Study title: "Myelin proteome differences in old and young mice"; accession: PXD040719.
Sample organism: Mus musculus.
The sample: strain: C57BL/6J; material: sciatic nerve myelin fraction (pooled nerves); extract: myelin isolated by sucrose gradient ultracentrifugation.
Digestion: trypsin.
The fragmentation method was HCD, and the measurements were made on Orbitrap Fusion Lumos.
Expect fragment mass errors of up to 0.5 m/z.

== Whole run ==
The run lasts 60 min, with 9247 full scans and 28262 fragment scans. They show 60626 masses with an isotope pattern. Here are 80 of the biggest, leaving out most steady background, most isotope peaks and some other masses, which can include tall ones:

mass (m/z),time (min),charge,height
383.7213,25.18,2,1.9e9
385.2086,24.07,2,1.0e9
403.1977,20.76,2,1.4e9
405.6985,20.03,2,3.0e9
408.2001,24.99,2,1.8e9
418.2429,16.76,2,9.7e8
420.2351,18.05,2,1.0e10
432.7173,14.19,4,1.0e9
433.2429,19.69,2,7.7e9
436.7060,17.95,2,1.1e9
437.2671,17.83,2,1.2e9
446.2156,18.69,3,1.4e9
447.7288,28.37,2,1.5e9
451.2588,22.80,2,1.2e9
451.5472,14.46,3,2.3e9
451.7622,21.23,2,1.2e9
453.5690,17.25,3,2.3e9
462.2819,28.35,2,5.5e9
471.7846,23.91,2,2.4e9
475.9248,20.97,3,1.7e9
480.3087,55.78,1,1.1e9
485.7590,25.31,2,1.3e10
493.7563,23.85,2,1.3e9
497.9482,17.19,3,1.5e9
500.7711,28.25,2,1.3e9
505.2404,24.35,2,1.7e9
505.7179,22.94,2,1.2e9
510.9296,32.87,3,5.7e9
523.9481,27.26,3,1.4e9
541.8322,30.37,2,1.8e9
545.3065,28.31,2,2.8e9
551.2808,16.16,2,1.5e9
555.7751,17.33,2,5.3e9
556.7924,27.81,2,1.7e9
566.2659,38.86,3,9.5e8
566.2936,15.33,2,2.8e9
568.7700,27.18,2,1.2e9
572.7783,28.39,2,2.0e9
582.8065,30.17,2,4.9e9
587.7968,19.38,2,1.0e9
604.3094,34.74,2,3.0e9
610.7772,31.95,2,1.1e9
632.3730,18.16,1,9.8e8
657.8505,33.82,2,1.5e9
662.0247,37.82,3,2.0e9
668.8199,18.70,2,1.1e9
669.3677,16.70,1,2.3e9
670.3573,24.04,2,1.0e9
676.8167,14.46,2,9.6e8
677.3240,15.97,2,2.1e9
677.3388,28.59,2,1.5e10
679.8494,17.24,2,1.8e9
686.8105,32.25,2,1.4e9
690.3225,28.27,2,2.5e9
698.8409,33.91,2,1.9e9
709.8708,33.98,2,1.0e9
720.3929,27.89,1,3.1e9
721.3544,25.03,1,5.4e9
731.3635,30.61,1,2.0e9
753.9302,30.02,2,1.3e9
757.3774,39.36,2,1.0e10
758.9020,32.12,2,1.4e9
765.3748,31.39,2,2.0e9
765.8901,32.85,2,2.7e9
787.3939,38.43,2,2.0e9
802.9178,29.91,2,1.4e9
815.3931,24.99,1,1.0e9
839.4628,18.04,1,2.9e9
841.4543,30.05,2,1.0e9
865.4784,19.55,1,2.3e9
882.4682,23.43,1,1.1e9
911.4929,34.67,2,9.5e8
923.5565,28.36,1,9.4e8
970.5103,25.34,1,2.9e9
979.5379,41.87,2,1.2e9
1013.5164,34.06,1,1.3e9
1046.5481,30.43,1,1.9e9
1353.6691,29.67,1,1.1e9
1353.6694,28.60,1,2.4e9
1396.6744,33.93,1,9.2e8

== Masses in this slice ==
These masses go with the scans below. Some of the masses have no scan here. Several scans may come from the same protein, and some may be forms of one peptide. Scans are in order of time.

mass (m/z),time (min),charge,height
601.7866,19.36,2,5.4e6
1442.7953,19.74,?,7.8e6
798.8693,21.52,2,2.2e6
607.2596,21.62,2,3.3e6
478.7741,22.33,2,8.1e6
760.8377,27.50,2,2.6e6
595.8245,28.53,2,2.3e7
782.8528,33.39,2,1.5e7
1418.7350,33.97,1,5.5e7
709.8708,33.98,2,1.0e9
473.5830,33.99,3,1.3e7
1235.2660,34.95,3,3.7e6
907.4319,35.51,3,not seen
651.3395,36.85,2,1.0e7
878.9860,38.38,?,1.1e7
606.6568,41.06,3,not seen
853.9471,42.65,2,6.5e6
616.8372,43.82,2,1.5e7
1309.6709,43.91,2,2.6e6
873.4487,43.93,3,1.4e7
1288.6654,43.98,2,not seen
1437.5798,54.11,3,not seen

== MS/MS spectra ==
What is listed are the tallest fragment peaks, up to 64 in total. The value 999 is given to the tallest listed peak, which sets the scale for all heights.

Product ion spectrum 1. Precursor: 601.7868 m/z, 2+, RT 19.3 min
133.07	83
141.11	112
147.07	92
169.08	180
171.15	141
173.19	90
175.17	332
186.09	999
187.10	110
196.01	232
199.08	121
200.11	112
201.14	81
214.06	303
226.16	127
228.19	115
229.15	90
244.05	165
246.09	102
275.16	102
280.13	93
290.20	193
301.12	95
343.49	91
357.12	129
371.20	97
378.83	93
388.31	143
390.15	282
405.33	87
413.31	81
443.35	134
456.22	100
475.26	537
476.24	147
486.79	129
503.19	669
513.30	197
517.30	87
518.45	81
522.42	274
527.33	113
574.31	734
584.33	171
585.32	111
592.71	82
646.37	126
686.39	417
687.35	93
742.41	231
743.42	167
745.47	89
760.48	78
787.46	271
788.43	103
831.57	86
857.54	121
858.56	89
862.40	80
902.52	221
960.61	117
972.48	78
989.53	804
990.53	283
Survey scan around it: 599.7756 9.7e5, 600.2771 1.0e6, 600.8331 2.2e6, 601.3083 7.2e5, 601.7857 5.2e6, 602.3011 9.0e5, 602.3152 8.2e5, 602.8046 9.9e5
Putative peptide: NVSDTPAIDDR
Confidence: 0.99
Other contenders: none found
Fragment annotation:
133.07	83	unassigned
141.11	112	unassigned
147.07	92	unassigned
169.08	180	unassigned
171.15	141	unassigned
173.19	90	unassigned
175.17	332	y(1)
186.09	999	a(2)
187.10	110	unassigned
196.01	232	unassigned
199.08	121	unassigned
200.11	112	unassigned
201.14	81	unassigned
214.06	303	b(2)
226.16	127	unassigned
228.19	115	unassigned
229.15	90	unassigned
244.05	165	unassigned
246.09	102	unassigned
275.16	102	unassigned
280.13	93	unassigned
290.20	193	y(2)
301.12	95	b(3)
343.49	91	unassigned
357.12	129	unassigned
371.20	97	unassigned
378.83	93	unassigned
388.31	143	unassigned
390.15	282	unassigned
405.33	87	y(3)
413.31	81	unassigned
443.35	134	unassigned
456.22	100	unassigned
475.26	537	unassigned
476.24	147	unassigned
486.79	129	unassigned
503.19	669	unassigned
513.30	197	unassigned
517.30	87	b(5)
518.45	81	unassigned
522.42	274	unassigned
527.33	113	unassigned
574.31	734	unassigned
584.33	171	unassigned
585.32	111	unassigned
592.71	82	p-H2O++
646.37	126	unassigned
686.39	417	y(6)
687.35	93	y(6) isotope
742.41	231	unassigned
743.42	167	unassigned
745.47	89	unassigned
760.48	78	unassigned
787.46	271	y(7)
788.43	103	y(7) isotope
831.57	86	unassigned
857.54	121	unassigned
858.56	89	unassigned
862.40	80	unassigned
902.52	221	y(8)
960.61	117	unassigned
972.48	78	y(9)-NH3
989.53	804	y(9)
990.53	283	y(9) isotope

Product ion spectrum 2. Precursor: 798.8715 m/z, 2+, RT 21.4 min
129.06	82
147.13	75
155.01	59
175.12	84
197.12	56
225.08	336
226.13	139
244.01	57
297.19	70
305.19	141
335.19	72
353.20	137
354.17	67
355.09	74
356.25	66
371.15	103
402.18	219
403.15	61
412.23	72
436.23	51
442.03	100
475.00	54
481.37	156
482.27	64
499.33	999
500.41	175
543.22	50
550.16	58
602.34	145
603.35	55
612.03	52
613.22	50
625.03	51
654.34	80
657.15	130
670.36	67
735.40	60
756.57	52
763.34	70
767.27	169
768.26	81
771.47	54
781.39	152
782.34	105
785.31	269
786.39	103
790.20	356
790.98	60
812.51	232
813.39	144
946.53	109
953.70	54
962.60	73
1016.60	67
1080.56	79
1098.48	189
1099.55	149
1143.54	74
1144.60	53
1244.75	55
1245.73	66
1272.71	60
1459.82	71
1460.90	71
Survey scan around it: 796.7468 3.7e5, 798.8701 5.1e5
Putative peptide: HSQTTDDPLCPPGTK
Confidence: 0.99
Other contenders: none found
Fragment annotation:
129.06	82	y(1)-H2O
147.13	75	y(1)
155.01	59	unassigned
175.12	84	unassigned
197.12	56	a(2)
225.08	336	b(2)
226.13	139	unassigned
244.01	57	unassigned
297.19	70	unassigned
305.19	141	y(3)
335.19	72	b(3)-H2O
353.20	137	b(3)
354.17	67	unassigned
355.09	74	unassigned
356.25	66	unassigned
371.15	103	unassigned
402.18	219	y(4)
403.15	61	y(4) isotope
412.23	72	unassigned
436.23	51	b(4)-H2O
442.03	100	unassigned
475.00	54	unassigned
481.37	156	y(5)-H2O
482.27	64	unassigned
499.33	999	y(5)
500.41	175	y(5) isotope
543.22	50	unassigned
550.16	58	unassigned
602.34	145	y(6)
603.35	55	y(6) isotope
612.03	52	unassigned
613.22	50	unassigned
625.03	51	unassigned
654.34	80	unassigned
657.15	130	unassigned
670.36	67	b(6)
735.40	60	unassigned
756.57	52	unassigned
763.34	70	unassigned
767.27	169	b(7)-H2O
768.26	81	unassigned
771.47	54	unassigned
781.39	152	unassigned
782.34	105	unassigned
785.31	269	b(7)
786.39	103	b(7) isotope
790.20	356	p-H2O++
790.98	60	unassigned
812.51	232	y(8)
813.39	144	y(8) isotope
946.53	109	unassigned
953.70	54	unassigned
962.60	73	unassigned
1016.60	67	unassigned
1080.56	79	b(10)-H2O
1098.48	189	b(10)
1099.55	149	b(10) isotope
1143.54	74	y(11)
1144.60	53	y(11) isotope
1244.75	55	y(12)
1245.73	66	unassigned
1272.71	60	unassigned
1459.82	71	y(14)
1460.90	71	y(14) isotope

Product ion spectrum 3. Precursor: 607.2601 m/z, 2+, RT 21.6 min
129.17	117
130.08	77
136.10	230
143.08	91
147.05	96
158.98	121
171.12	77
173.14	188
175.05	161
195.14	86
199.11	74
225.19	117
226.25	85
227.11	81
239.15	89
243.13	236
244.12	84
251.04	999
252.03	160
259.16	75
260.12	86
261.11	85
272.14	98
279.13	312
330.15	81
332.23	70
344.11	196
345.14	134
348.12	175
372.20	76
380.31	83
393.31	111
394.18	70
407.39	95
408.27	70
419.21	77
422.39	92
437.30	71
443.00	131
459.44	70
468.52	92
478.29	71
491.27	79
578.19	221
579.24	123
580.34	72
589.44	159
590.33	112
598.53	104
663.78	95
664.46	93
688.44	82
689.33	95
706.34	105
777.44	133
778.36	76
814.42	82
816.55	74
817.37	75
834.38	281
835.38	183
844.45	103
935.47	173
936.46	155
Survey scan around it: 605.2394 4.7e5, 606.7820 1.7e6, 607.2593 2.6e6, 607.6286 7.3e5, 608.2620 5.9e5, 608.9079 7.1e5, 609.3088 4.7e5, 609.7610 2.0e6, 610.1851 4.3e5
Putative peptide: DYTGAQSFTHS
Confidence: 0.99
Other contenders: none found
Fragment annotation:
129.17	117	unassigned
130.08	77	unassigned
136.10	230	imm. Y
143.08	91	unassigned
147.05	96	unassigned
158.98	121	unassigned
171.12	77	unassigned
173.14	188	unassigned
175.05	161	unassigned
195.14	86	unassigned
199.11	74	unassigned
225.19	117	unassigned
226.25	85	unassigned
227.11	81	unassigned
239.15	89	unassigned
243.13	236	y(2)
244.12	84	unassigned
251.04	999	a(2)
252.03	160	unassigned
259.16	75	unassigned
260.12	86	unassigned
261.11	85	unassigned
272.14	98	unassigned
279.13	312	b(2)
330.15	81	unassigned
332.23	70	unassigned
344.11	196	y(3)
345.14	134	unassigned
348.12	175	unassigned
372.20	76	unassigned
380.31	83	b(3) or y(7)-H2O++
393.31	111	unassigned
394.18	70	unassigned
407.39	95	unassigned
408.27	70	unassigned
419.21	77	b(4)-H2O
422.39	92	unassigned
437.30	71	b(4)
443.00	131	unassigned
459.44	70	unassigned
468.52	92	unassigned
478.29	71	unassigned
491.27	79	y(4)
578.19	221	y(5)
579.24	123	unassigned
580.34	72	unassigned
589.44	159	unassigned
590.33	112	unassigned
598.53	104	p-H2O++
663.78	95	unassigned
664.46	93	unassigned
688.44	82	unassigned
689.33	95	y(6)-NH3
706.34	105	y(6)
777.44	133	y(7)
778.36	76	y(7) isotope
814.42	82	unassigned
816.55	74	unassigned
817.37	75	y(8)-NH3
834.38	281	y(8)
835.38	183	y(8) isotope
844.45	103	unassigned
935.47	173	y(9)
936.46	155	unassigned

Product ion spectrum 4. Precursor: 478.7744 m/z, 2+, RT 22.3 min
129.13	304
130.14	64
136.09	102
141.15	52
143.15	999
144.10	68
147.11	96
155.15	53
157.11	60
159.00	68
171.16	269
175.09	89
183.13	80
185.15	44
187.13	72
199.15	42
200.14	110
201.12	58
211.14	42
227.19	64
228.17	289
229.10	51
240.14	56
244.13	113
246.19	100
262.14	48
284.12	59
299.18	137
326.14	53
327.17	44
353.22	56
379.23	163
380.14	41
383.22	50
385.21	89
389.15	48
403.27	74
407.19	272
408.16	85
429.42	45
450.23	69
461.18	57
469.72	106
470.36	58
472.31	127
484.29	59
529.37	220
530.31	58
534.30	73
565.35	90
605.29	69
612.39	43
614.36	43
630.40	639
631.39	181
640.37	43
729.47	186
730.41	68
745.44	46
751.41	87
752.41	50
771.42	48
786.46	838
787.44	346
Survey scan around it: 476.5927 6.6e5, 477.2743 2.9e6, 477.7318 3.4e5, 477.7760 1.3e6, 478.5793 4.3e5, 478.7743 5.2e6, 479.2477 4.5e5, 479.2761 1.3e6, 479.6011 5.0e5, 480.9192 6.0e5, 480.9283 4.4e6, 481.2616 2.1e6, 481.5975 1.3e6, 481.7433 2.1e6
Putative peptide: GIGVTGPEVK
Confidence: 0.99
Other contenders: none found
Fragment annotation:
129.13	304	y(1)-H2O
130.14	64	unassigned
136.09	102	unassigned
141.15	52	unassigned
143.15	999	a(2)
144.10	68	unassigned
147.11	96	y(1)
155.15	53	unassigned
157.11	60	unassigned
159.00	68	unassigned
171.16	269	b(2)
175.09	89	unassigned
183.13	80	unassigned
185.15	44	unassigned
187.13	72	unassigned
199.15	42	unassigned
200.14	110	a(3)
201.12	58	unassigned
211.14	42	unassigned
227.19	64	unassigned
228.17	289	b(3)
229.10	51	unassigned
240.14	56	unassigned
244.13	113	unassigned
246.19	100	y(2)
262.14	48	unassigned
284.12	59	unassigned
299.18	137	a(4)
326.14	53	unassigned
327.17	44	unassigned
353.22	56	unassigned
379.23	163	unassigned
380.14	41	unassigned
383.22	50	unassigned
385.21	89	unassigned
389.15	48	unassigned
403.27	74	unassigned
407.19	272	unassigned
408.16	85	unassigned
429.42	45	unassigned
450.23	69	unassigned
461.18	57	unassigned
469.72	106	p-H2O++
470.36	58	unassigned
472.31	127	y(4)
484.29	59	unassigned
529.37	220	y(5)
530.31	58	y(5) isotope
534.30	73	unassigned
565.35	90	unassigned
605.29	69	unassigned
612.39	43	y(6)-H2O
614.36	43	unassigned
630.40	639	y(6)
631.39	181	y(6) isotope
640.37	43	unassigned
729.47	186	y(7)
730.41	68	y(7) isotope
745.44	46	unassigned
751.41	87	unassigned
752.41	50	unassigned
771.42	48	unassigned
786.46	838	y(8)
787.44	346	y(8) isotope

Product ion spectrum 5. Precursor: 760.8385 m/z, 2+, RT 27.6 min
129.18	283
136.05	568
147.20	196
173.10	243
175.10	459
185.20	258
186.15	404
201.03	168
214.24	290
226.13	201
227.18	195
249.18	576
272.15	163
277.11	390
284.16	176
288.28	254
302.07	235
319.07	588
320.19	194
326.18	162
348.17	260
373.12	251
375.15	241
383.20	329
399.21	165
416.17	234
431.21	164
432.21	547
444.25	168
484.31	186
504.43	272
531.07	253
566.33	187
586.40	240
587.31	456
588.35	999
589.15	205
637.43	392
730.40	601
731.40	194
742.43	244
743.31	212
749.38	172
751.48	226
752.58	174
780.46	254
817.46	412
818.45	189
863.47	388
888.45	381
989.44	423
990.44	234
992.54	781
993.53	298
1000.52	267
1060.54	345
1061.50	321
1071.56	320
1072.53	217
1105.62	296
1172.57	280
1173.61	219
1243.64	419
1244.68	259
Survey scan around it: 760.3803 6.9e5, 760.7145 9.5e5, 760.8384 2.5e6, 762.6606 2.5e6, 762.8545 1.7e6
Putative peptide: DGENLENNMESLR
Confidence: 0.99
Other contenders: none found
Fragment annotation:
129.18	283	unassigned
136.05	568	unassigned
147.20	196	unassigned
173.10	243	b(2)
175.10	459	y(1)
185.20	258	unassigned
186.15	404	unassigned
201.03	168	unassigned
214.24	290	unassigned
226.13	201	unassigned
227.18	195	unassigned
249.18	576	unassigned
272.15	163	unassigned
277.11	390	unassigned
284.16	176	b(3)-H2O
288.28	254	y(2)
302.07	235	b(3)
319.07	588	unassigned
320.19	194	unassigned
326.18	162	unassigned
348.17	260	unassigned
373.12	251	unassigned
375.15	241	y(3)
383.20	329	unassigned
399.21	165	b(4)-NH3
416.17	234	b(4)
431.21	164	unassigned
432.21	547	y(7)++
444.25	168	unassigned
484.31	186	unassigned
504.43	272	y(4)
531.07	253	unassigned
566.33	187	unassigned
586.40	240	unassigned
587.31	456	unassigned
588.35	999	unassigned
589.15	205	unassigned
637.43	392	unassigned
730.40	601	unassigned
731.40	194	unassigned
742.43	244	unassigned
743.31	212	unassigned
749.38	172	y(6)
751.48	226	unassigned
752.58	174	unassigned
780.46	254	unassigned
817.46	412	unassigned
818.45	189	unassigned
863.47	388	y(7)
888.45	381	unassigned
989.44	423	unassigned
990.44	234	unassigned
992.54	781	y(8)
993.53	298	y(8) isotope
1000.52	267	b(9)-NH3
1060.54	345	unassigned
1061.50	321	unassigned
1071.56	320	unassigned
1072.53	217	unassigned
1105.62	296	y(9)
1172.57	280	unassigned
1173.61	219	unassigned
1243.64	419	unassigned
1244.68	259	unassigned

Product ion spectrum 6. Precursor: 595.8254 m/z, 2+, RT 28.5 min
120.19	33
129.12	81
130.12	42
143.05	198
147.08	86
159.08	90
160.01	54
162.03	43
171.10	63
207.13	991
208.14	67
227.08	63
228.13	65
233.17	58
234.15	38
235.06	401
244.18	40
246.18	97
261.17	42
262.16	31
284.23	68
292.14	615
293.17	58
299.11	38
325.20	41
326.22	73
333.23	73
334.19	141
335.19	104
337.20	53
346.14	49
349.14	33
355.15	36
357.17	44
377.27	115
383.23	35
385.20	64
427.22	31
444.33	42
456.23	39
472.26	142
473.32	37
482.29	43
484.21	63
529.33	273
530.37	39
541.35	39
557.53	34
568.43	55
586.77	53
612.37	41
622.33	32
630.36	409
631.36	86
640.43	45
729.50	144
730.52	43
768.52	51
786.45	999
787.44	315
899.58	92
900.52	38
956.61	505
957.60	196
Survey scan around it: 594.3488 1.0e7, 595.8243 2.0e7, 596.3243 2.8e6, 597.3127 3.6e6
Relative to scan 4, this peptide measures about 234.10 Da heavier. Shared peaks include scan 4's y(1), y(2), y(4), y(5), y(6), y(7) and y(8).
Putative peptide: SFGIGVTGPEVK
Confidence: 0.99
Other contenders: none found
Fragment annotation:
120.19	33	imm. F
129.12	81	y(1)-H2O
130.12	42	unassigned
143.05	198	unassigned
147.08	86	y(1)
159.08	90	unassigned
160.01	54	unassigned
162.03	43	unassigned
171.10	63	unassigned
207.13	991	a(2)
208.14	67	unassigned
227.08	63	unassigned
228.13	65	unassigned
233.17	58	unassigned
234.15	38	unassigned
235.06	401	b(2)
244.18	40	unassigned
246.18	97	y(2)
261.17	42	unassigned
262.16	31	unassigned
284.23	68	unassigned
292.14	615	b(3)
293.17	58	unassigned
299.11	38	unassigned
325.20	41	unassigned
326.22	73	unassigned
333.23	73	unassigned
334.19	141	unassigned
335.19	104	unassigned
337.20	53	unassigned
346.14	49	unassigned
349.14	33	unassigned
355.15	36	unassigned
357.17	44	unassigned
377.27	115	a(4)
383.23	35	unassigned
385.20	64	unassigned
427.22	31	unassigned
444.33	42	b(5)-H2O
456.23	39	unassigned
472.26	142	y(4)
473.32	37	y(4) isotope
482.29	43	unassigned
484.21	63	unassigned
529.33	273	y(5)
530.37	39	y(5) isotope
541.35	39	unassigned
557.53	34	unassigned
568.43	55	unassigned
586.77	53	unassigned
612.37	41	y(6)-H2O
622.33	32	unassigned
630.36	409	y(6)
631.36	86	y(6) isotope
640.43	45	unassigned
729.50	144	y(7)
730.52	43	y(7) isotope
768.52	51	y(8)-H2O
786.45	999	y(8)
787.44	315	y(8) isotope
899.58	92	y(9)
900.52	38	y(9) isotope
956.61	505	y(10)
957.60	196	y(10) isotope

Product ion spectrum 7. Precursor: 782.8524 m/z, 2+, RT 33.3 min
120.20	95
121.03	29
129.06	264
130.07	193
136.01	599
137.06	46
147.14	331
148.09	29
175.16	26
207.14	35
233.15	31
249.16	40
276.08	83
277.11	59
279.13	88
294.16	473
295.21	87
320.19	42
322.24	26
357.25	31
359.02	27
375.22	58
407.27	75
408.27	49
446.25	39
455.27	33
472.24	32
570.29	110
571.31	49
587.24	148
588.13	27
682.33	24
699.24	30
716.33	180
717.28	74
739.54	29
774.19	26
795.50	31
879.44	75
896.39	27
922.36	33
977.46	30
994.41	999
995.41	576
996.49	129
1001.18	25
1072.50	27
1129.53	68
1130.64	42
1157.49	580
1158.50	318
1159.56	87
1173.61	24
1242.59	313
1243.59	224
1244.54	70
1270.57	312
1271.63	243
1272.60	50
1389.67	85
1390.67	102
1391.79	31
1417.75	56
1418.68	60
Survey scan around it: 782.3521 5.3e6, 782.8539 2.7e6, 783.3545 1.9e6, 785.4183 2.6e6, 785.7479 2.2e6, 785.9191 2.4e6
Putative peptide: [+43.0058]-GTRDDEYDYLFK
Confidence: 0.60
Other contenders: none found
Fragment annotation:
120.20	95	imm. F
121.03	29	unassigned
129.06	264	y(1)-H2O
130.07	193	unassigned
136.01	599	imm. Y
137.06	46	unassigned
147.14	331	y(1)
148.09	29	unassigned
175.16	26	unassigned
207.14	35	unassigned
233.15	31	unassigned
249.16	40	unassigned
276.08	83	y(2)-H2O
277.11	59	unassigned
279.13	88	unassigned
294.16	473	y(2)
295.21	87	unassigned
320.19	42	unassigned
322.24	26	unassigned
357.25	31	unassigned
359.02	27	unassigned
375.22	58	unassigned
407.27	75	y(3)
408.27	49	unassigned
446.25	39	unassigned
455.27	33	b(4)-H2O
472.24	32	unassigned
570.29	110	b(5)-H2O or y(4)
571.31	49	unassigned
587.24	148	unassigned
588.13	27	unassigned
682.33	24	y(10)++
699.24	30	b(6)-H2O
716.33	180	unassigned
717.28	74	b(6)
739.54	29	unassigned
774.19	26	unassigned
795.50	31	unassigned
879.44	75	unassigned
896.39	27	unassigned
922.36	33	unassigned
977.46	30	unassigned
994.41	999	unassigned
995.41	576	unassigned
996.49	129	unassigned
1001.18	25	unassigned
1072.50	27	unassigned
1129.53	68	unassigned
1130.64	42	unassigned
1157.49	580	unassigned
1158.50	318	unassigned
1159.56	87	unassigned
1173.61	24	unassigned
1242.59	313	unassigned
1243.59	224	unassigned
1244.54	70	unassigned
1270.57	312	unassigned
1271.63	243	unassigned
1272.60	50	unassigned
1389.67	85	unassigned
1390.67	102	a(11)
1391.79	31	unassigned
1417.75	56	unassigned
1418.68	60	b(11)

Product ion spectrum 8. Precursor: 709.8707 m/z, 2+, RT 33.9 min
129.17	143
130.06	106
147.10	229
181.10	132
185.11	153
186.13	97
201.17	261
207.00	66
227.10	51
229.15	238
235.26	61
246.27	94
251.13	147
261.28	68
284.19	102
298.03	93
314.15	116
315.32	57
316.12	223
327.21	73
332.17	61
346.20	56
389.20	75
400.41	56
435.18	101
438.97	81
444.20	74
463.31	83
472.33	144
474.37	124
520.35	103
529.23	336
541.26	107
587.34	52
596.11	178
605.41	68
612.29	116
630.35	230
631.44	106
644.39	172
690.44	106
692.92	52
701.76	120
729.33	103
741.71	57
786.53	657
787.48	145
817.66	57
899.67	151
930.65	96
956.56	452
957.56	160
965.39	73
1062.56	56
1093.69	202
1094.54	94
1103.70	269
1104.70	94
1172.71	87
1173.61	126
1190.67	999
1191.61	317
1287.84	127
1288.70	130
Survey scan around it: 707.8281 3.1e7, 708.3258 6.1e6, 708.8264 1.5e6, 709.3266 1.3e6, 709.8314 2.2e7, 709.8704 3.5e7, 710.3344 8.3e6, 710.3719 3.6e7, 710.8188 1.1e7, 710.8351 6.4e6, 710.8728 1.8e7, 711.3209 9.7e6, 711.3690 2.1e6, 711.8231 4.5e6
Against scan 6, the neutral mass is about 228.09 Da heavier. Shared peaks include scan 6's y(2), y(4), y(5), y(6), y(7), y(8), y(9) and y(10). Shifted by that mass: that scan's b(2) to 463.31 (b(4) here), b(3) to 520.35 (b(5) here).
Putative peptide: MPSFGIGVTGPEVK
Confidence: 0.99
Other contenders: none found
Fragment annotation:
129.17	143	y(1)-H2O
130.06	106	unassigned
147.10	229	y(1)
181.10	132	unassigned
185.11	153	unassigned
186.13	97	unassigned
201.17	261	a(2)
207.00	66	unassigned
227.10	51	unassigned
229.15	238	b(2)
235.26	61	unassigned
246.27	94	y(2)
251.13	147	unassigned
261.28	68	unassigned
284.19	102	unassigned
298.03	93	b(3)-H2O
314.15	116	unassigned
315.32	57	unassigned
316.12	223	b(3)
327.21	73	unassigned
332.17	61	unassigned
346.20	56	unassigned
389.20	75	unassigned
400.41	56	unassigned
435.18	101	a(4)
438.97	81	unassigned
444.20	74	unassigned
463.31	83	b(4)
472.33	144	y(4)
474.37	124	unassigned
520.35	103	b(5)
529.23	336	y(5)
541.26	107	unassigned
587.34	52	unassigned
596.11	178	y(12)++
605.41	68	a(6)
612.29	116	y(6)-H2O
630.35	230	y(6)
631.44	106	y(6) isotope
644.39	172	y(13)++
690.44	106	b(7)
692.92	52	unassigned
701.76	120	unassigned
729.33	103	y(7)
741.71	57	unassigned
786.53	657	y(8)
787.48	145	y(8) isotope
817.66	57	unassigned
899.67	151	y(9)
930.65	96	unassigned
956.56	452	y(10)
957.56	160	y(10) isotope
965.39	73	unassigned
1062.56	56	unassigned
1093.69	202	unassigned
1094.54	94	unassigned
1103.70	269	y(11)
1104.70	94	y(11) isotope
1172.71	87	y(12)-H2O
1173.61	126	b(12)
1190.67	999	y(12)
1191.61	317	y(12) isotope
1287.84	127	y(13)
1288.70	130	unassigned

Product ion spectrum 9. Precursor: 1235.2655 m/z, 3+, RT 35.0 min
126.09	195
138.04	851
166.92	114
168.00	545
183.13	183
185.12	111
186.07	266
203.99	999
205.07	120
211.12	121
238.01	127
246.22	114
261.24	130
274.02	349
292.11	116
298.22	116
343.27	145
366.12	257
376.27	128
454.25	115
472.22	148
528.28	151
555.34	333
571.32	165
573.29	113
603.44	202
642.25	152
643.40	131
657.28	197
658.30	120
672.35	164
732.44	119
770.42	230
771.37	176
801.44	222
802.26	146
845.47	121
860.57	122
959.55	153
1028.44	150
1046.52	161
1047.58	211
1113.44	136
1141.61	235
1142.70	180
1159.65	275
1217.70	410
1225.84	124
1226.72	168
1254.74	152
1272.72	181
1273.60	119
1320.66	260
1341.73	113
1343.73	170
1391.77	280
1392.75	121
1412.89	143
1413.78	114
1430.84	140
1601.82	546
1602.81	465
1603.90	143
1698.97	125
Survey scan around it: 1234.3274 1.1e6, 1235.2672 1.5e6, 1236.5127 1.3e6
Putative peptide: TPVTESESQSLIASPSASETVPIASGESDIENLDNK with an M+1 precursor
Confidence: 0.90
Other contenders: none found
Fragment annotation:
126.09	195	unassigned
138.04	851	unassigned
166.92	114	unassigned
168.00	545	unassigned
183.13	183	unassigned
185.12	111	unassigned
186.07	266	unassigned
203.99	999	unassigned
205.07	120	unassigned
211.12	121	unassigned
238.01	127	unassigned
246.22	114	unassigned
261.24	130	y(2)
274.02	349	unassigned
292.11	116	unassigned
298.22	116	b(3)
343.27	145	unassigned
366.12	257	unassigned
376.27	128	y(3)
454.25	115	unassigned
472.22	148	unassigned
528.28	151	b(5)
555.34	333	unassigned
571.32	165	unassigned
573.29	113	unassigned
603.44	202	y(5)
642.25	152	unassigned
643.40	131	unassigned
657.28	197	unassigned
658.30	120	unassigned
672.35	164	unassigned
732.44	119	y(6)
770.42	230	unassigned
771.37	176	unassigned
801.44	222	y(15)++
802.26	146	unassigned
845.47	121	y(7)
860.57	122	unassigned
959.55	153	b(9)
1028.44	150	b(10)-H2O
1046.52	161	b(10)
1047.58	211	y(9)
1113.44	136	unassigned
1141.61	235	b(11)-H2O
1142.70	180	b(11)-H2O isotope
1159.65	275	b(11)
1217.70	410	unassigned
1225.84	124	unassigned
1226.72	168	b(25)-H2O++
1254.74	152	b(12)-H2O
1272.72	181	b(12) or y(25)++
1273.60	119	unassigned
1320.66	260	y(12)
1341.73	113	unassigned
1343.73	170	b(13)
1391.77	280	y(13)
1392.75	121	y(13) isotope
1412.89	143	unassigned
1413.78	114	unassigned
1430.84	140	b(14)
1601.82	546	y(15)
1602.81	465	y(15) isotope
1603.90	143	unassigned
1698.97	125	unassigned

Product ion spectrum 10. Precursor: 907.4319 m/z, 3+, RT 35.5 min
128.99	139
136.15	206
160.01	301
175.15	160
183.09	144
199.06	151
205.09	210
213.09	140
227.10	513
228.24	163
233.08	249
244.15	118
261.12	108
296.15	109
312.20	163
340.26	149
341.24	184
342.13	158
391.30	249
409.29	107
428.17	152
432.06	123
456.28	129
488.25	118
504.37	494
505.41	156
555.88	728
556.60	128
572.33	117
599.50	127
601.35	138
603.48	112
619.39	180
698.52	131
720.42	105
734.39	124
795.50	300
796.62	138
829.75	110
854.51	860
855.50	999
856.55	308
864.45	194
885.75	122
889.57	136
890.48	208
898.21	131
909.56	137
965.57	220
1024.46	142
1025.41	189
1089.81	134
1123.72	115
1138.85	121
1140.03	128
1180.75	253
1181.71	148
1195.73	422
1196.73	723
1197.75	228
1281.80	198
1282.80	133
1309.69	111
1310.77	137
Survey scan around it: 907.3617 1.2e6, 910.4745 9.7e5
Putative peptide: MTPSGYTLDQCIQTGVDNPGHPFIK with an M+1 precursor
Confidence: 0.90
Other contenders: none found
Fragment annotation:
128.99	139	unassigned
136.15	206	imm. Y
160.01	301	unassigned
175.15	160	unassigned
183.09	144	unassigned
199.06	151	unassigned
205.09	210	a(2)
213.09	140	unassigned
227.10	513	unassigned
228.24	163	unassigned
233.08	249	b(2)
244.15	118	unassigned
261.12	108	unassigned
296.15	109	unassigned
312.20	163	b(3)-H2O
340.26	149	unassigned
341.24	184	unassigned
342.13	158	unassigned
391.30	249	unassigned
409.29	107	unassigned
428.17	152	y(12)+++
432.06	123	unassigned
456.28	129	b(5)-H2O
488.25	118	unassigned
504.37	494	y(4)
505.41	156	y(4) isotope
555.88	728	unassigned
556.60	128	unassigned
572.33	117	unassigned
599.50	127	unassigned
601.35	138	unassigned
603.48	112	unassigned
619.39	180	b(6)-H2O
698.52	131	y(6)
720.42	105	unassigned
734.39	124	unassigned
795.50	300	y(7)
796.62	138	y(7) isotope
829.75	110	unassigned
854.51	860	unassigned
855.50	999	unassigned
856.55	308	unassigned
864.45	194	unassigned
885.75	122	unassigned
889.57	136	unassigned
890.48	208	unassigned
898.21	131	unassigned
909.56	137	y(8)
965.57	220	unassigned
1024.46	142	y(9)
1025.41	189	unassigned
1089.81	134	unassigned
1123.72	115	y(10) or y(20)++
1138.85	121	unassigned
1140.03	128	unassigned
1180.75	253	y(11)
1181.71	148	y(11) isotope
1195.73	422	y(22)++
1196.73	723	unassigned
1197.75	228	unassigned
1281.80	198	y(12)
1282.80	133	y(12) isotope
1309.69	111	unassigned
1310.77	137	b(12)

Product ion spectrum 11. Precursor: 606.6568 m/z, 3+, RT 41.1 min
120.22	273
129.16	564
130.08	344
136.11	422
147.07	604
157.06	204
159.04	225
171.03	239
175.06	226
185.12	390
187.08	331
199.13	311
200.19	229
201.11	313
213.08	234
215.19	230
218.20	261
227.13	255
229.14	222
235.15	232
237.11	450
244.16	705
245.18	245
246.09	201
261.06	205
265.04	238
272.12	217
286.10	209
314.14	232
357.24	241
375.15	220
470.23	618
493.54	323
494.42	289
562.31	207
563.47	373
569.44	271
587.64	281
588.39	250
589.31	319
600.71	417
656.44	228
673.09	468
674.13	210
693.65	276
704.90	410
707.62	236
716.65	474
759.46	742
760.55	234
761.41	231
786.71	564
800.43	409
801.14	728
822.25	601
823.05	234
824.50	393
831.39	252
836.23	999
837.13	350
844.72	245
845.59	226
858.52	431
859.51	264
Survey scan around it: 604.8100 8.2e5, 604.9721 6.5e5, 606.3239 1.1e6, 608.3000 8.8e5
Putative peptide: EGIFVRELREDSPAAK with an M+1 precursor
Confidence: 0.99
Other contenders: none found
Fragment annotation:
120.22	273	imm. F
129.16	564	y(1)-H2O
130.08	344	unassigned
136.11	422	unassigned
147.07	604	y(1)
157.06	204	unassigned
159.04	225	a(2)
171.03	239	unassigned
175.06	226	unassigned
185.12	390	unassigned
187.08	331	b(2)
199.13	311	unassigned
200.19	229	unassigned
201.11	313	unassigned
213.08	234	unassigned
215.19	230	unassigned
218.20	261	y(2)
227.13	255	unassigned
229.14	222	unassigned
235.15	232	unassigned
237.11	450	unassigned
244.16	705	unassigned
245.18	245	unassigned
246.09	201	unassigned
261.06	205	unassigned
265.04	238	unassigned
272.12	217	a(3) or y(3)-NH3
286.10	209	unassigned
314.14	232	unassigned
357.24	241	unassigned
375.15	220	unassigned
470.23	618	unassigned
493.54	323	unassigned
494.42	289	unassigned
562.31	207	unassigned
563.47	373	y(15)+++
569.44	271	unassigned
587.64	281	unassigned
588.39	250	y(6)
589.31	319	unassigned
600.71	417	p-H2O+++
656.44	228	unassigned
673.09	468	b(11)++
674.13	210	unassigned
693.65	276	unassigned
704.90	410	unassigned
707.62	236	unassigned
716.65	474	b(12)++
759.46	742	y(13)++
760.55	234	unassigned
761.41	231	unassigned
786.71	564	unassigned
800.43	409	b(14)++
801.14	728	unassigned
822.25	601	unassigned
823.05	234	unassigned
824.50	393	unassigned
831.39	252	b(7)
836.23	999	b(15)++
837.13	350	unassigned
844.72	245	y(15)++
845.59	226	unassigned
858.52	431	unassigned
859.51	264	unassigned

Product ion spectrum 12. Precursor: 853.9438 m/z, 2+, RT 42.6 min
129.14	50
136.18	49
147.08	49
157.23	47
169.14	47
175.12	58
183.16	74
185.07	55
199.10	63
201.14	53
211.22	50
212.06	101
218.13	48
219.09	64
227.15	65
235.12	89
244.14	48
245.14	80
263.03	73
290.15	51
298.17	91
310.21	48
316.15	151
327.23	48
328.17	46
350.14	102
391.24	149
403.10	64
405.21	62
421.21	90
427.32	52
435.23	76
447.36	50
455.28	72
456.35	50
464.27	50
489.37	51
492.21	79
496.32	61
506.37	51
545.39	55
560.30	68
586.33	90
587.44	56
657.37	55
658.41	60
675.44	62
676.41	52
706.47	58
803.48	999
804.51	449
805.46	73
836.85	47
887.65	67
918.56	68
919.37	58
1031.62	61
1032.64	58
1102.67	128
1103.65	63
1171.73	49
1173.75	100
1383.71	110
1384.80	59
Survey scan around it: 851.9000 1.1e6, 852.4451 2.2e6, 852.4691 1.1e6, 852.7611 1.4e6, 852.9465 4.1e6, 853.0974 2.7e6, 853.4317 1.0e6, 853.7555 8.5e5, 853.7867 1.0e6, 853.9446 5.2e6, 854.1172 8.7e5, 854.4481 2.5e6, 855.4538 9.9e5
Putative peptide: LSDFAAALDPPLFMAK
Confidence: 0.99
Other contenders: none found
Fragment annotation:
129.14	50	y(1)-H2O
136.18	49	unassigned
147.08	49	y(1)
157.23	47	unassigned
169.14	47	unassigned
175.12	58	unassigned
183.16	74	b(2)-H2O
185.07	55	unassigned
199.10	63	unassigned
201.14	53	unassigned
211.22	50	unassigned
212.06	101	unassigned
218.13	48	y(2)
219.09	64	unassigned
227.15	65	unassigned
235.12	89	unassigned
244.14	48	unassigned
245.14	80	unassigned
263.03	73	unassigned
290.15	51	unassigned
298.17	91	b(3)-H2O
310.21	48	unassigned
316.15	151	b(3)
327.23	48	unassigned
328.17	46	unassigned
350.14	102	unassigned
391.24	149	unassigned
403.10	64	unassigned
405.21	62	unassigned
421.21	90	unassigned
427.32	52	unassigned
435.23	76	a(4)
447.36	50	unassigned
455.28	72	unassigned
456.35	50	unassigned
464.27	50	unassigned
489.37	51	unassigned
492.21	79	unassigned
496.32	61	y(4)
506.37	51	a(5)
545.39	55	unassigned
560.30	68	unassigned
586.33	90	unassigned
587.44	56	unassigned
657.37	55	unassigned
658.41	60	b(7)-H2O
675.44	62	unassigned
676.41	52	b(7)
706.47	58	y(6)
803.48	999	y(7)
804.51	449	y(7) isotope
805.46	73	unassigned
836.85	47	unassigned
887.65	67	unassigned
918.56	68	y(8)
919.37	58	unassigned
1031.62	61	y(9)
1032.64	58	unassigned
1102.67	128	y(10)
1103.65	63	y(10) isotope
1171.73	49	unassigned
1173.75	100	y(11)
1383.71	110	unassigned
1384.80	59	unassigned

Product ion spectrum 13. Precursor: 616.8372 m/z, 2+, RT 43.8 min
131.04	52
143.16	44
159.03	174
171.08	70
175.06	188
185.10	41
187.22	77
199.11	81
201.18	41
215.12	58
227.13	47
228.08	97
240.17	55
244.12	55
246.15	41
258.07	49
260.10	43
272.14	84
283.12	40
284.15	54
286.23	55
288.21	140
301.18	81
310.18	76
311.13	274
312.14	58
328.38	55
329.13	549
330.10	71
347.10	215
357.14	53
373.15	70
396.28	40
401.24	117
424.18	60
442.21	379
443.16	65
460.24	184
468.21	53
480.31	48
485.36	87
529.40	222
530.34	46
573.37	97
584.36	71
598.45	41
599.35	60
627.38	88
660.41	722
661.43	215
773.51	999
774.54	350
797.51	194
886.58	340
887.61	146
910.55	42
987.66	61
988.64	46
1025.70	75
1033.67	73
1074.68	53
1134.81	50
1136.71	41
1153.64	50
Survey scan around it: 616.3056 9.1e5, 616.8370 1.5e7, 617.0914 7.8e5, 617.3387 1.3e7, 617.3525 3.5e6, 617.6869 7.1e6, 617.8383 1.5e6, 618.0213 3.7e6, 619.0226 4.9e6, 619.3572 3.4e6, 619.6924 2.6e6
Putative peptide: ALCTEAALTALR
Confidence: 0.85
Other contenders: none found
Fragment annotation:
131.04	52	unassigned
143.16	44	unassigned
159.03	174	unassigned
171.08	70	unassigned
175.06	188	y(1)
185.10	41	b(2)
187.22	77	unassigned
199.11	81	unassigned
201.18	41	unassigned
215.12	58	unassigned
227.13	47	unassigned
228.08	97	unassigned
240.17	55	unassigned
244.12	55	unassigned
246.15	41	unassigned
258.07	49	unassigned
260.10	43	a(3)
272.14	84	unassigned
283.12	40	unassigned
284.15	54	unassigned
286.23	55	unassigned
288.21	140	y(2) or b(3)
301.18	81	unassigned
310.18	76	unassigned
311.13	274	unassigned
312.14	58	unassigned
328.38	55	unassigned
329.13	549	unassigned
330.10	71	unassigned
347.10	215	unassigned
357.14	53	unassigned
373.15	70	unassigned
396.28	40	unassigned
401.24	117	unassigned
424.18	60	unassigned
442.21	379	y(4)-H2O
443.16	65	y(4)-H2O isotope
460.24	184	y(4)
468.21	53	unassigned
480.31	48	unassigned
485.36	87	unassigned
529.40	222	unassigned
530.34	46	unassigned
573.37	97	y(5)
584.36	71	unassigned
598.45	41	unassigned
599.35	60	unassigned
627.38	88	y(6)-NH3
660.41	722	b(7)
661.43	215	b(7) isotope
773.51	999	b(8)
774.54	350	b(8) isotope
797.51	194	unassigned
886.58	340	unassigned
887.61	146	unassigned
910.55	42	unassigned
987.66	61	unassigned
988.64	46	unassigned
1025.70	75	unassigned
1033.67	73	unassigned
1074.68	53	unassigned
1134.81	50	unassigned
1136.71	41	unassigned
1153.64	50	unassigned

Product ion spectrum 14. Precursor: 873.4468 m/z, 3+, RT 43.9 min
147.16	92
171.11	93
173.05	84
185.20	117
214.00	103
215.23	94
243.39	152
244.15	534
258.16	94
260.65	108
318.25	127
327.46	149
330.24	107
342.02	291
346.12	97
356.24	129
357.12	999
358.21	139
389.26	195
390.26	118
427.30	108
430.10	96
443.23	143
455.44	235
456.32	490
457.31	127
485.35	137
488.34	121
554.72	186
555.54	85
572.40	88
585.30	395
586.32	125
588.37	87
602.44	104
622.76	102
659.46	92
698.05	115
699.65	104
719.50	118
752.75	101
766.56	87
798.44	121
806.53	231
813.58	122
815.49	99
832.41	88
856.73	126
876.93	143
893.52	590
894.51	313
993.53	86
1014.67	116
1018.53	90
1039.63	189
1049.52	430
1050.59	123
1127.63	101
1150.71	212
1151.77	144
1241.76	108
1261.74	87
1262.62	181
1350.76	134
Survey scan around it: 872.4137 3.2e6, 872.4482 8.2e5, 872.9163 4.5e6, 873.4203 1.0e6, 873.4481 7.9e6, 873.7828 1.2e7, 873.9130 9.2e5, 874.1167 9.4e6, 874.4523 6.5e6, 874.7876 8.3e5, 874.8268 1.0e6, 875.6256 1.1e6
Putative peptide: [+43.0058]-AELVEIIVETEAQTGVSGFNVAGGGK
Confidence: 0.90
Other contenders: none found
Fragment annotation:
147.16	92	y(1)
171.11	93	unassigned
173.05	84	unassigned
185.20	117	unassigned
214.00	103	unassigned
215.23	94	unassigned
243.39	152	unassigned
244.15	534	b(2)
258.16	94	unassigned
260.65	108	unassigned
318.25	127	y(4)
327.46	149	unassigned
330.24	107	unassigned
342.02	291	unassigned
346.12	97	unassigned
356.24	129	unassigned
357.12	999	b(3)
358.21	139	b(3) isotope
389.26	195	y(5)
390.26	118	unassigned
427.30	108	unassigned
430.10	96	unassigned
443.23	143	unassigned
455.44	235	unassigned
456.32	490	b(4)
457.31	127	b(4) isotope
485.35	137	unassigned
488.34	121	y(6)
554.72	186	unassigned
555.54	85	unassigned
572.40	88	unassigned
585.30	395	b(5)
586.32	125	b(5) isotope
588.37	87	unassigned
602.44	104	y(7)
622.76	102	unassigned
659.46	92	unassigned
698.05	115	unassigned
699.65	104	unassigned
719.50	118	unassigned
752.75	101	unassigned
766.56	87	unassigned
798.44	121	unassigned
806.53	231	y(9)
813.58	122	unassigned
815.49	99	unassigned
832.41	88	unassigned
856.73	126	unassigned
876.93	143	unassigned
893.52	590	y(10)
894.51	313	y(10) isotope
993.53	86	unassigned
1014.67	116	unassigned
1018.53	90	unassigned
1039.63	189	b(9)
1049.52	430	y(12)
1050.59	123	y(12) isotope
1127.63	101	unassigned
1150.71	212	y(13)
1151.77	144	y(13) isotope
1241.76	108	unassigned
1261.74	87	unassigned
1262.62	181	unassigned
1350.76	134	unassigned

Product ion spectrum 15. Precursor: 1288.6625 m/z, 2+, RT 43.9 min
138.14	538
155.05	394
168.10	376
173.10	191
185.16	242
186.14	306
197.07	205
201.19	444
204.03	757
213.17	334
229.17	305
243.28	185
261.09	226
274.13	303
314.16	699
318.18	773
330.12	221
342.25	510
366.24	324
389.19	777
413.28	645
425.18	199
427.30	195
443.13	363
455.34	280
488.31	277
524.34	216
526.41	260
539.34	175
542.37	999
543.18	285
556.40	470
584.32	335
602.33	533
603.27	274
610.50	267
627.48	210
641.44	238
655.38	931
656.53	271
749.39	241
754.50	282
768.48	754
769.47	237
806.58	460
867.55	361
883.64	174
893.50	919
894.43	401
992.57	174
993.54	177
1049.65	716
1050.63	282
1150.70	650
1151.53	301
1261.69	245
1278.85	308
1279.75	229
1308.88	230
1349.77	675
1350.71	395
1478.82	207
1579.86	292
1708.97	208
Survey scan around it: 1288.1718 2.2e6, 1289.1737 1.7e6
Putative peptide: AELVEIIVETEAQTGVSGFNVAGGGK with an M+1 precursor
Confidence: 0.90
Other contenders: none found
Fragment annotation:
138.14	538	unassigned
155.05	394	unassigned
168.10	376	unassigned
173.10	191	a(2)
185.16	242	unassigned
186.14	306	y(2)-H2O
197.07	205	unassigned
201.19	444	b(2)
204.03	757	y(2)
213.17	334	unassigned
229.17	305	unassigned
243.28	185	y(3)-H2O
261.09	226	y(3)
274.13	303	unassigned
314.16	699	b(3)
318.18	773	y(4)
330.12	221	unassigned
342.25	510	unassigned
366.24	324	unassigned
389.19	777	y(5)
413.28	645	b(4)
425.18	199	unassigned
427.30	195	unassigned
443.13	363	unassigned
455.34	280	unassigned
488.31	277	y(6)
524.34	216	b(5)-H2O
526.41	260	unassigned
539.34	175	unassigned
542.37	999	b(5)
543.18	285	b(5) isotope
556.40	470	unassigned
584.32	335	y(7)-H2O
602.33	533	y(7)
603.27	274	y(7) isotope
610.50	267	unassigned
627.48	210	a(6)
641.44	238	unassigned
655.38	931	b(6)
656.53	271	b(6) isotope
749.39	241	y(8)
754.50	282	unassigned
768.48	754	b(7)
769.47	237	b(7) isotope
806.58	460	y(9)
867.55	361	b(8)
883.64	174	unassigned
893.50	919	y(10)
894.43	401	y(10) isotope
992.57	174	y(11)
993.54	177	unassigned
1049.65	716	y(12)
1050.63	282	y(12) isotope
1150.70	650	y(13)
1151.53	301	y(13) isotope
1261.69	245	y(14)-NH3
1278.85	308	y(14)
1279.75	229	unassigned
1308.88	230	unassigned
1349.77	675	y(15)
1350.71	395	y(15) isotope
1478.82	207	y(16)
1579.86	292	y(17)
1708.97	208	y(18)

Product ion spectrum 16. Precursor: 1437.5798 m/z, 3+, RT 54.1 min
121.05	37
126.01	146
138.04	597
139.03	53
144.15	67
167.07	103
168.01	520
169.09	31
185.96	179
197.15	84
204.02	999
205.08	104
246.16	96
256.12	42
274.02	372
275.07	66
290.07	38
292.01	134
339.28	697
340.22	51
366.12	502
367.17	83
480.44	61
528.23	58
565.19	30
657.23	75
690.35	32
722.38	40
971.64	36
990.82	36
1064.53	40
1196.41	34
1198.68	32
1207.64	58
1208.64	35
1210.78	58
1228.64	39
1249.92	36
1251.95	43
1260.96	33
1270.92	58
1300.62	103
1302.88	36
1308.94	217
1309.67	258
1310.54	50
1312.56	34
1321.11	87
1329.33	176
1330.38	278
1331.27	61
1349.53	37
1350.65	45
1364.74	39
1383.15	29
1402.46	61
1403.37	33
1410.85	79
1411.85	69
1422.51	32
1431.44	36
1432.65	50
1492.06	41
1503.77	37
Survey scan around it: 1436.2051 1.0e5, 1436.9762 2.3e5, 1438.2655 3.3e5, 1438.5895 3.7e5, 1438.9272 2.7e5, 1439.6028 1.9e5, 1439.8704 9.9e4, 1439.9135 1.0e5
Putative peptide: not identified

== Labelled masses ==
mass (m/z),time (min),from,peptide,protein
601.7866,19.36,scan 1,NVSDTPAIDDR,Scn7a
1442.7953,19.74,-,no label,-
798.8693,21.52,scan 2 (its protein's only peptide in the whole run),HSQTTDDPLCPPGTK,Col4a1 (rests on one peptide)
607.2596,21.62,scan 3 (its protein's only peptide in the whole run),DYTGAQSFTHS,Mpzl1 (rests on one peptide)
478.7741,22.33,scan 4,GIGVTGPEVK,a variant or close relative of Prx
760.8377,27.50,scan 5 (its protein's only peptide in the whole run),DGENLENNMESLR,Rasa3 (rests on one peptide)
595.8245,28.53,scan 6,SFGIGVTGPEVK,a variant or close relative of Prx
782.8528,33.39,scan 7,[+43.0058]-GTRDDEYDYLFK (uncertain),"Rab11b (or a close relative), if the peptide is right"
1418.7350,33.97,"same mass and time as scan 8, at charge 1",MPSFGIGVTGPEVK,a variant or close relative of Prx
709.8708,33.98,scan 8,MPSFGIGVTGPEVK,a variant or close relative of Prx
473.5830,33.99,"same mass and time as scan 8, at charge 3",MPSFGIGVTGPEVK,a variant or close relative of Prx
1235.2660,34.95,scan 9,TPVTESESQSLIASPSASETVPIASGESDIENLDNK with an M+1 precursor,Scn7a
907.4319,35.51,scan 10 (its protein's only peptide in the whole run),MTPSGYTLDQCIQTGVDNPGHPFIK with an M+1 precursor,Ckmt2 (rests on one peptide)
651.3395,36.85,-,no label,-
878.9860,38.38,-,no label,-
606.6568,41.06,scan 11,EGIFVRELREDSPAAK with an M+1 precursor,Prx
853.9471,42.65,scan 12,LSDFAAALDPPLFMAK,Scn7a
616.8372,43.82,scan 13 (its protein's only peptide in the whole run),ALCTEAALTALR,Atad2b (rests on one peptide)
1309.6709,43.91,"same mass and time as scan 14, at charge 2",[+43.0058]-AELVEIIVETEAQTGVSGFNVAGGGK,Prx
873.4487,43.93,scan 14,[+43.0058]-AELVEIIVETEAQTGVSGFNVAGGGK,Prx
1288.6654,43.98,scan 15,AELVEIIVETEAQTGVSGFNVAGGGK with an M+1 precursor,Prx
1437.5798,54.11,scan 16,no label,-

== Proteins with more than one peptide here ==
- Scans 1, 9 and 12: 3 peptides of Sodium channel protein type 7 subunit alpha (Scn7a, B1AYL1). These scans cover residues 816-851, 1538-1553 and 1647-1657 of its 1681 residues.
- Scans 4, 6, 8, 11, 14 and 15: 5 peptides of Periaxin (Prx, O55103) or of its close relatives.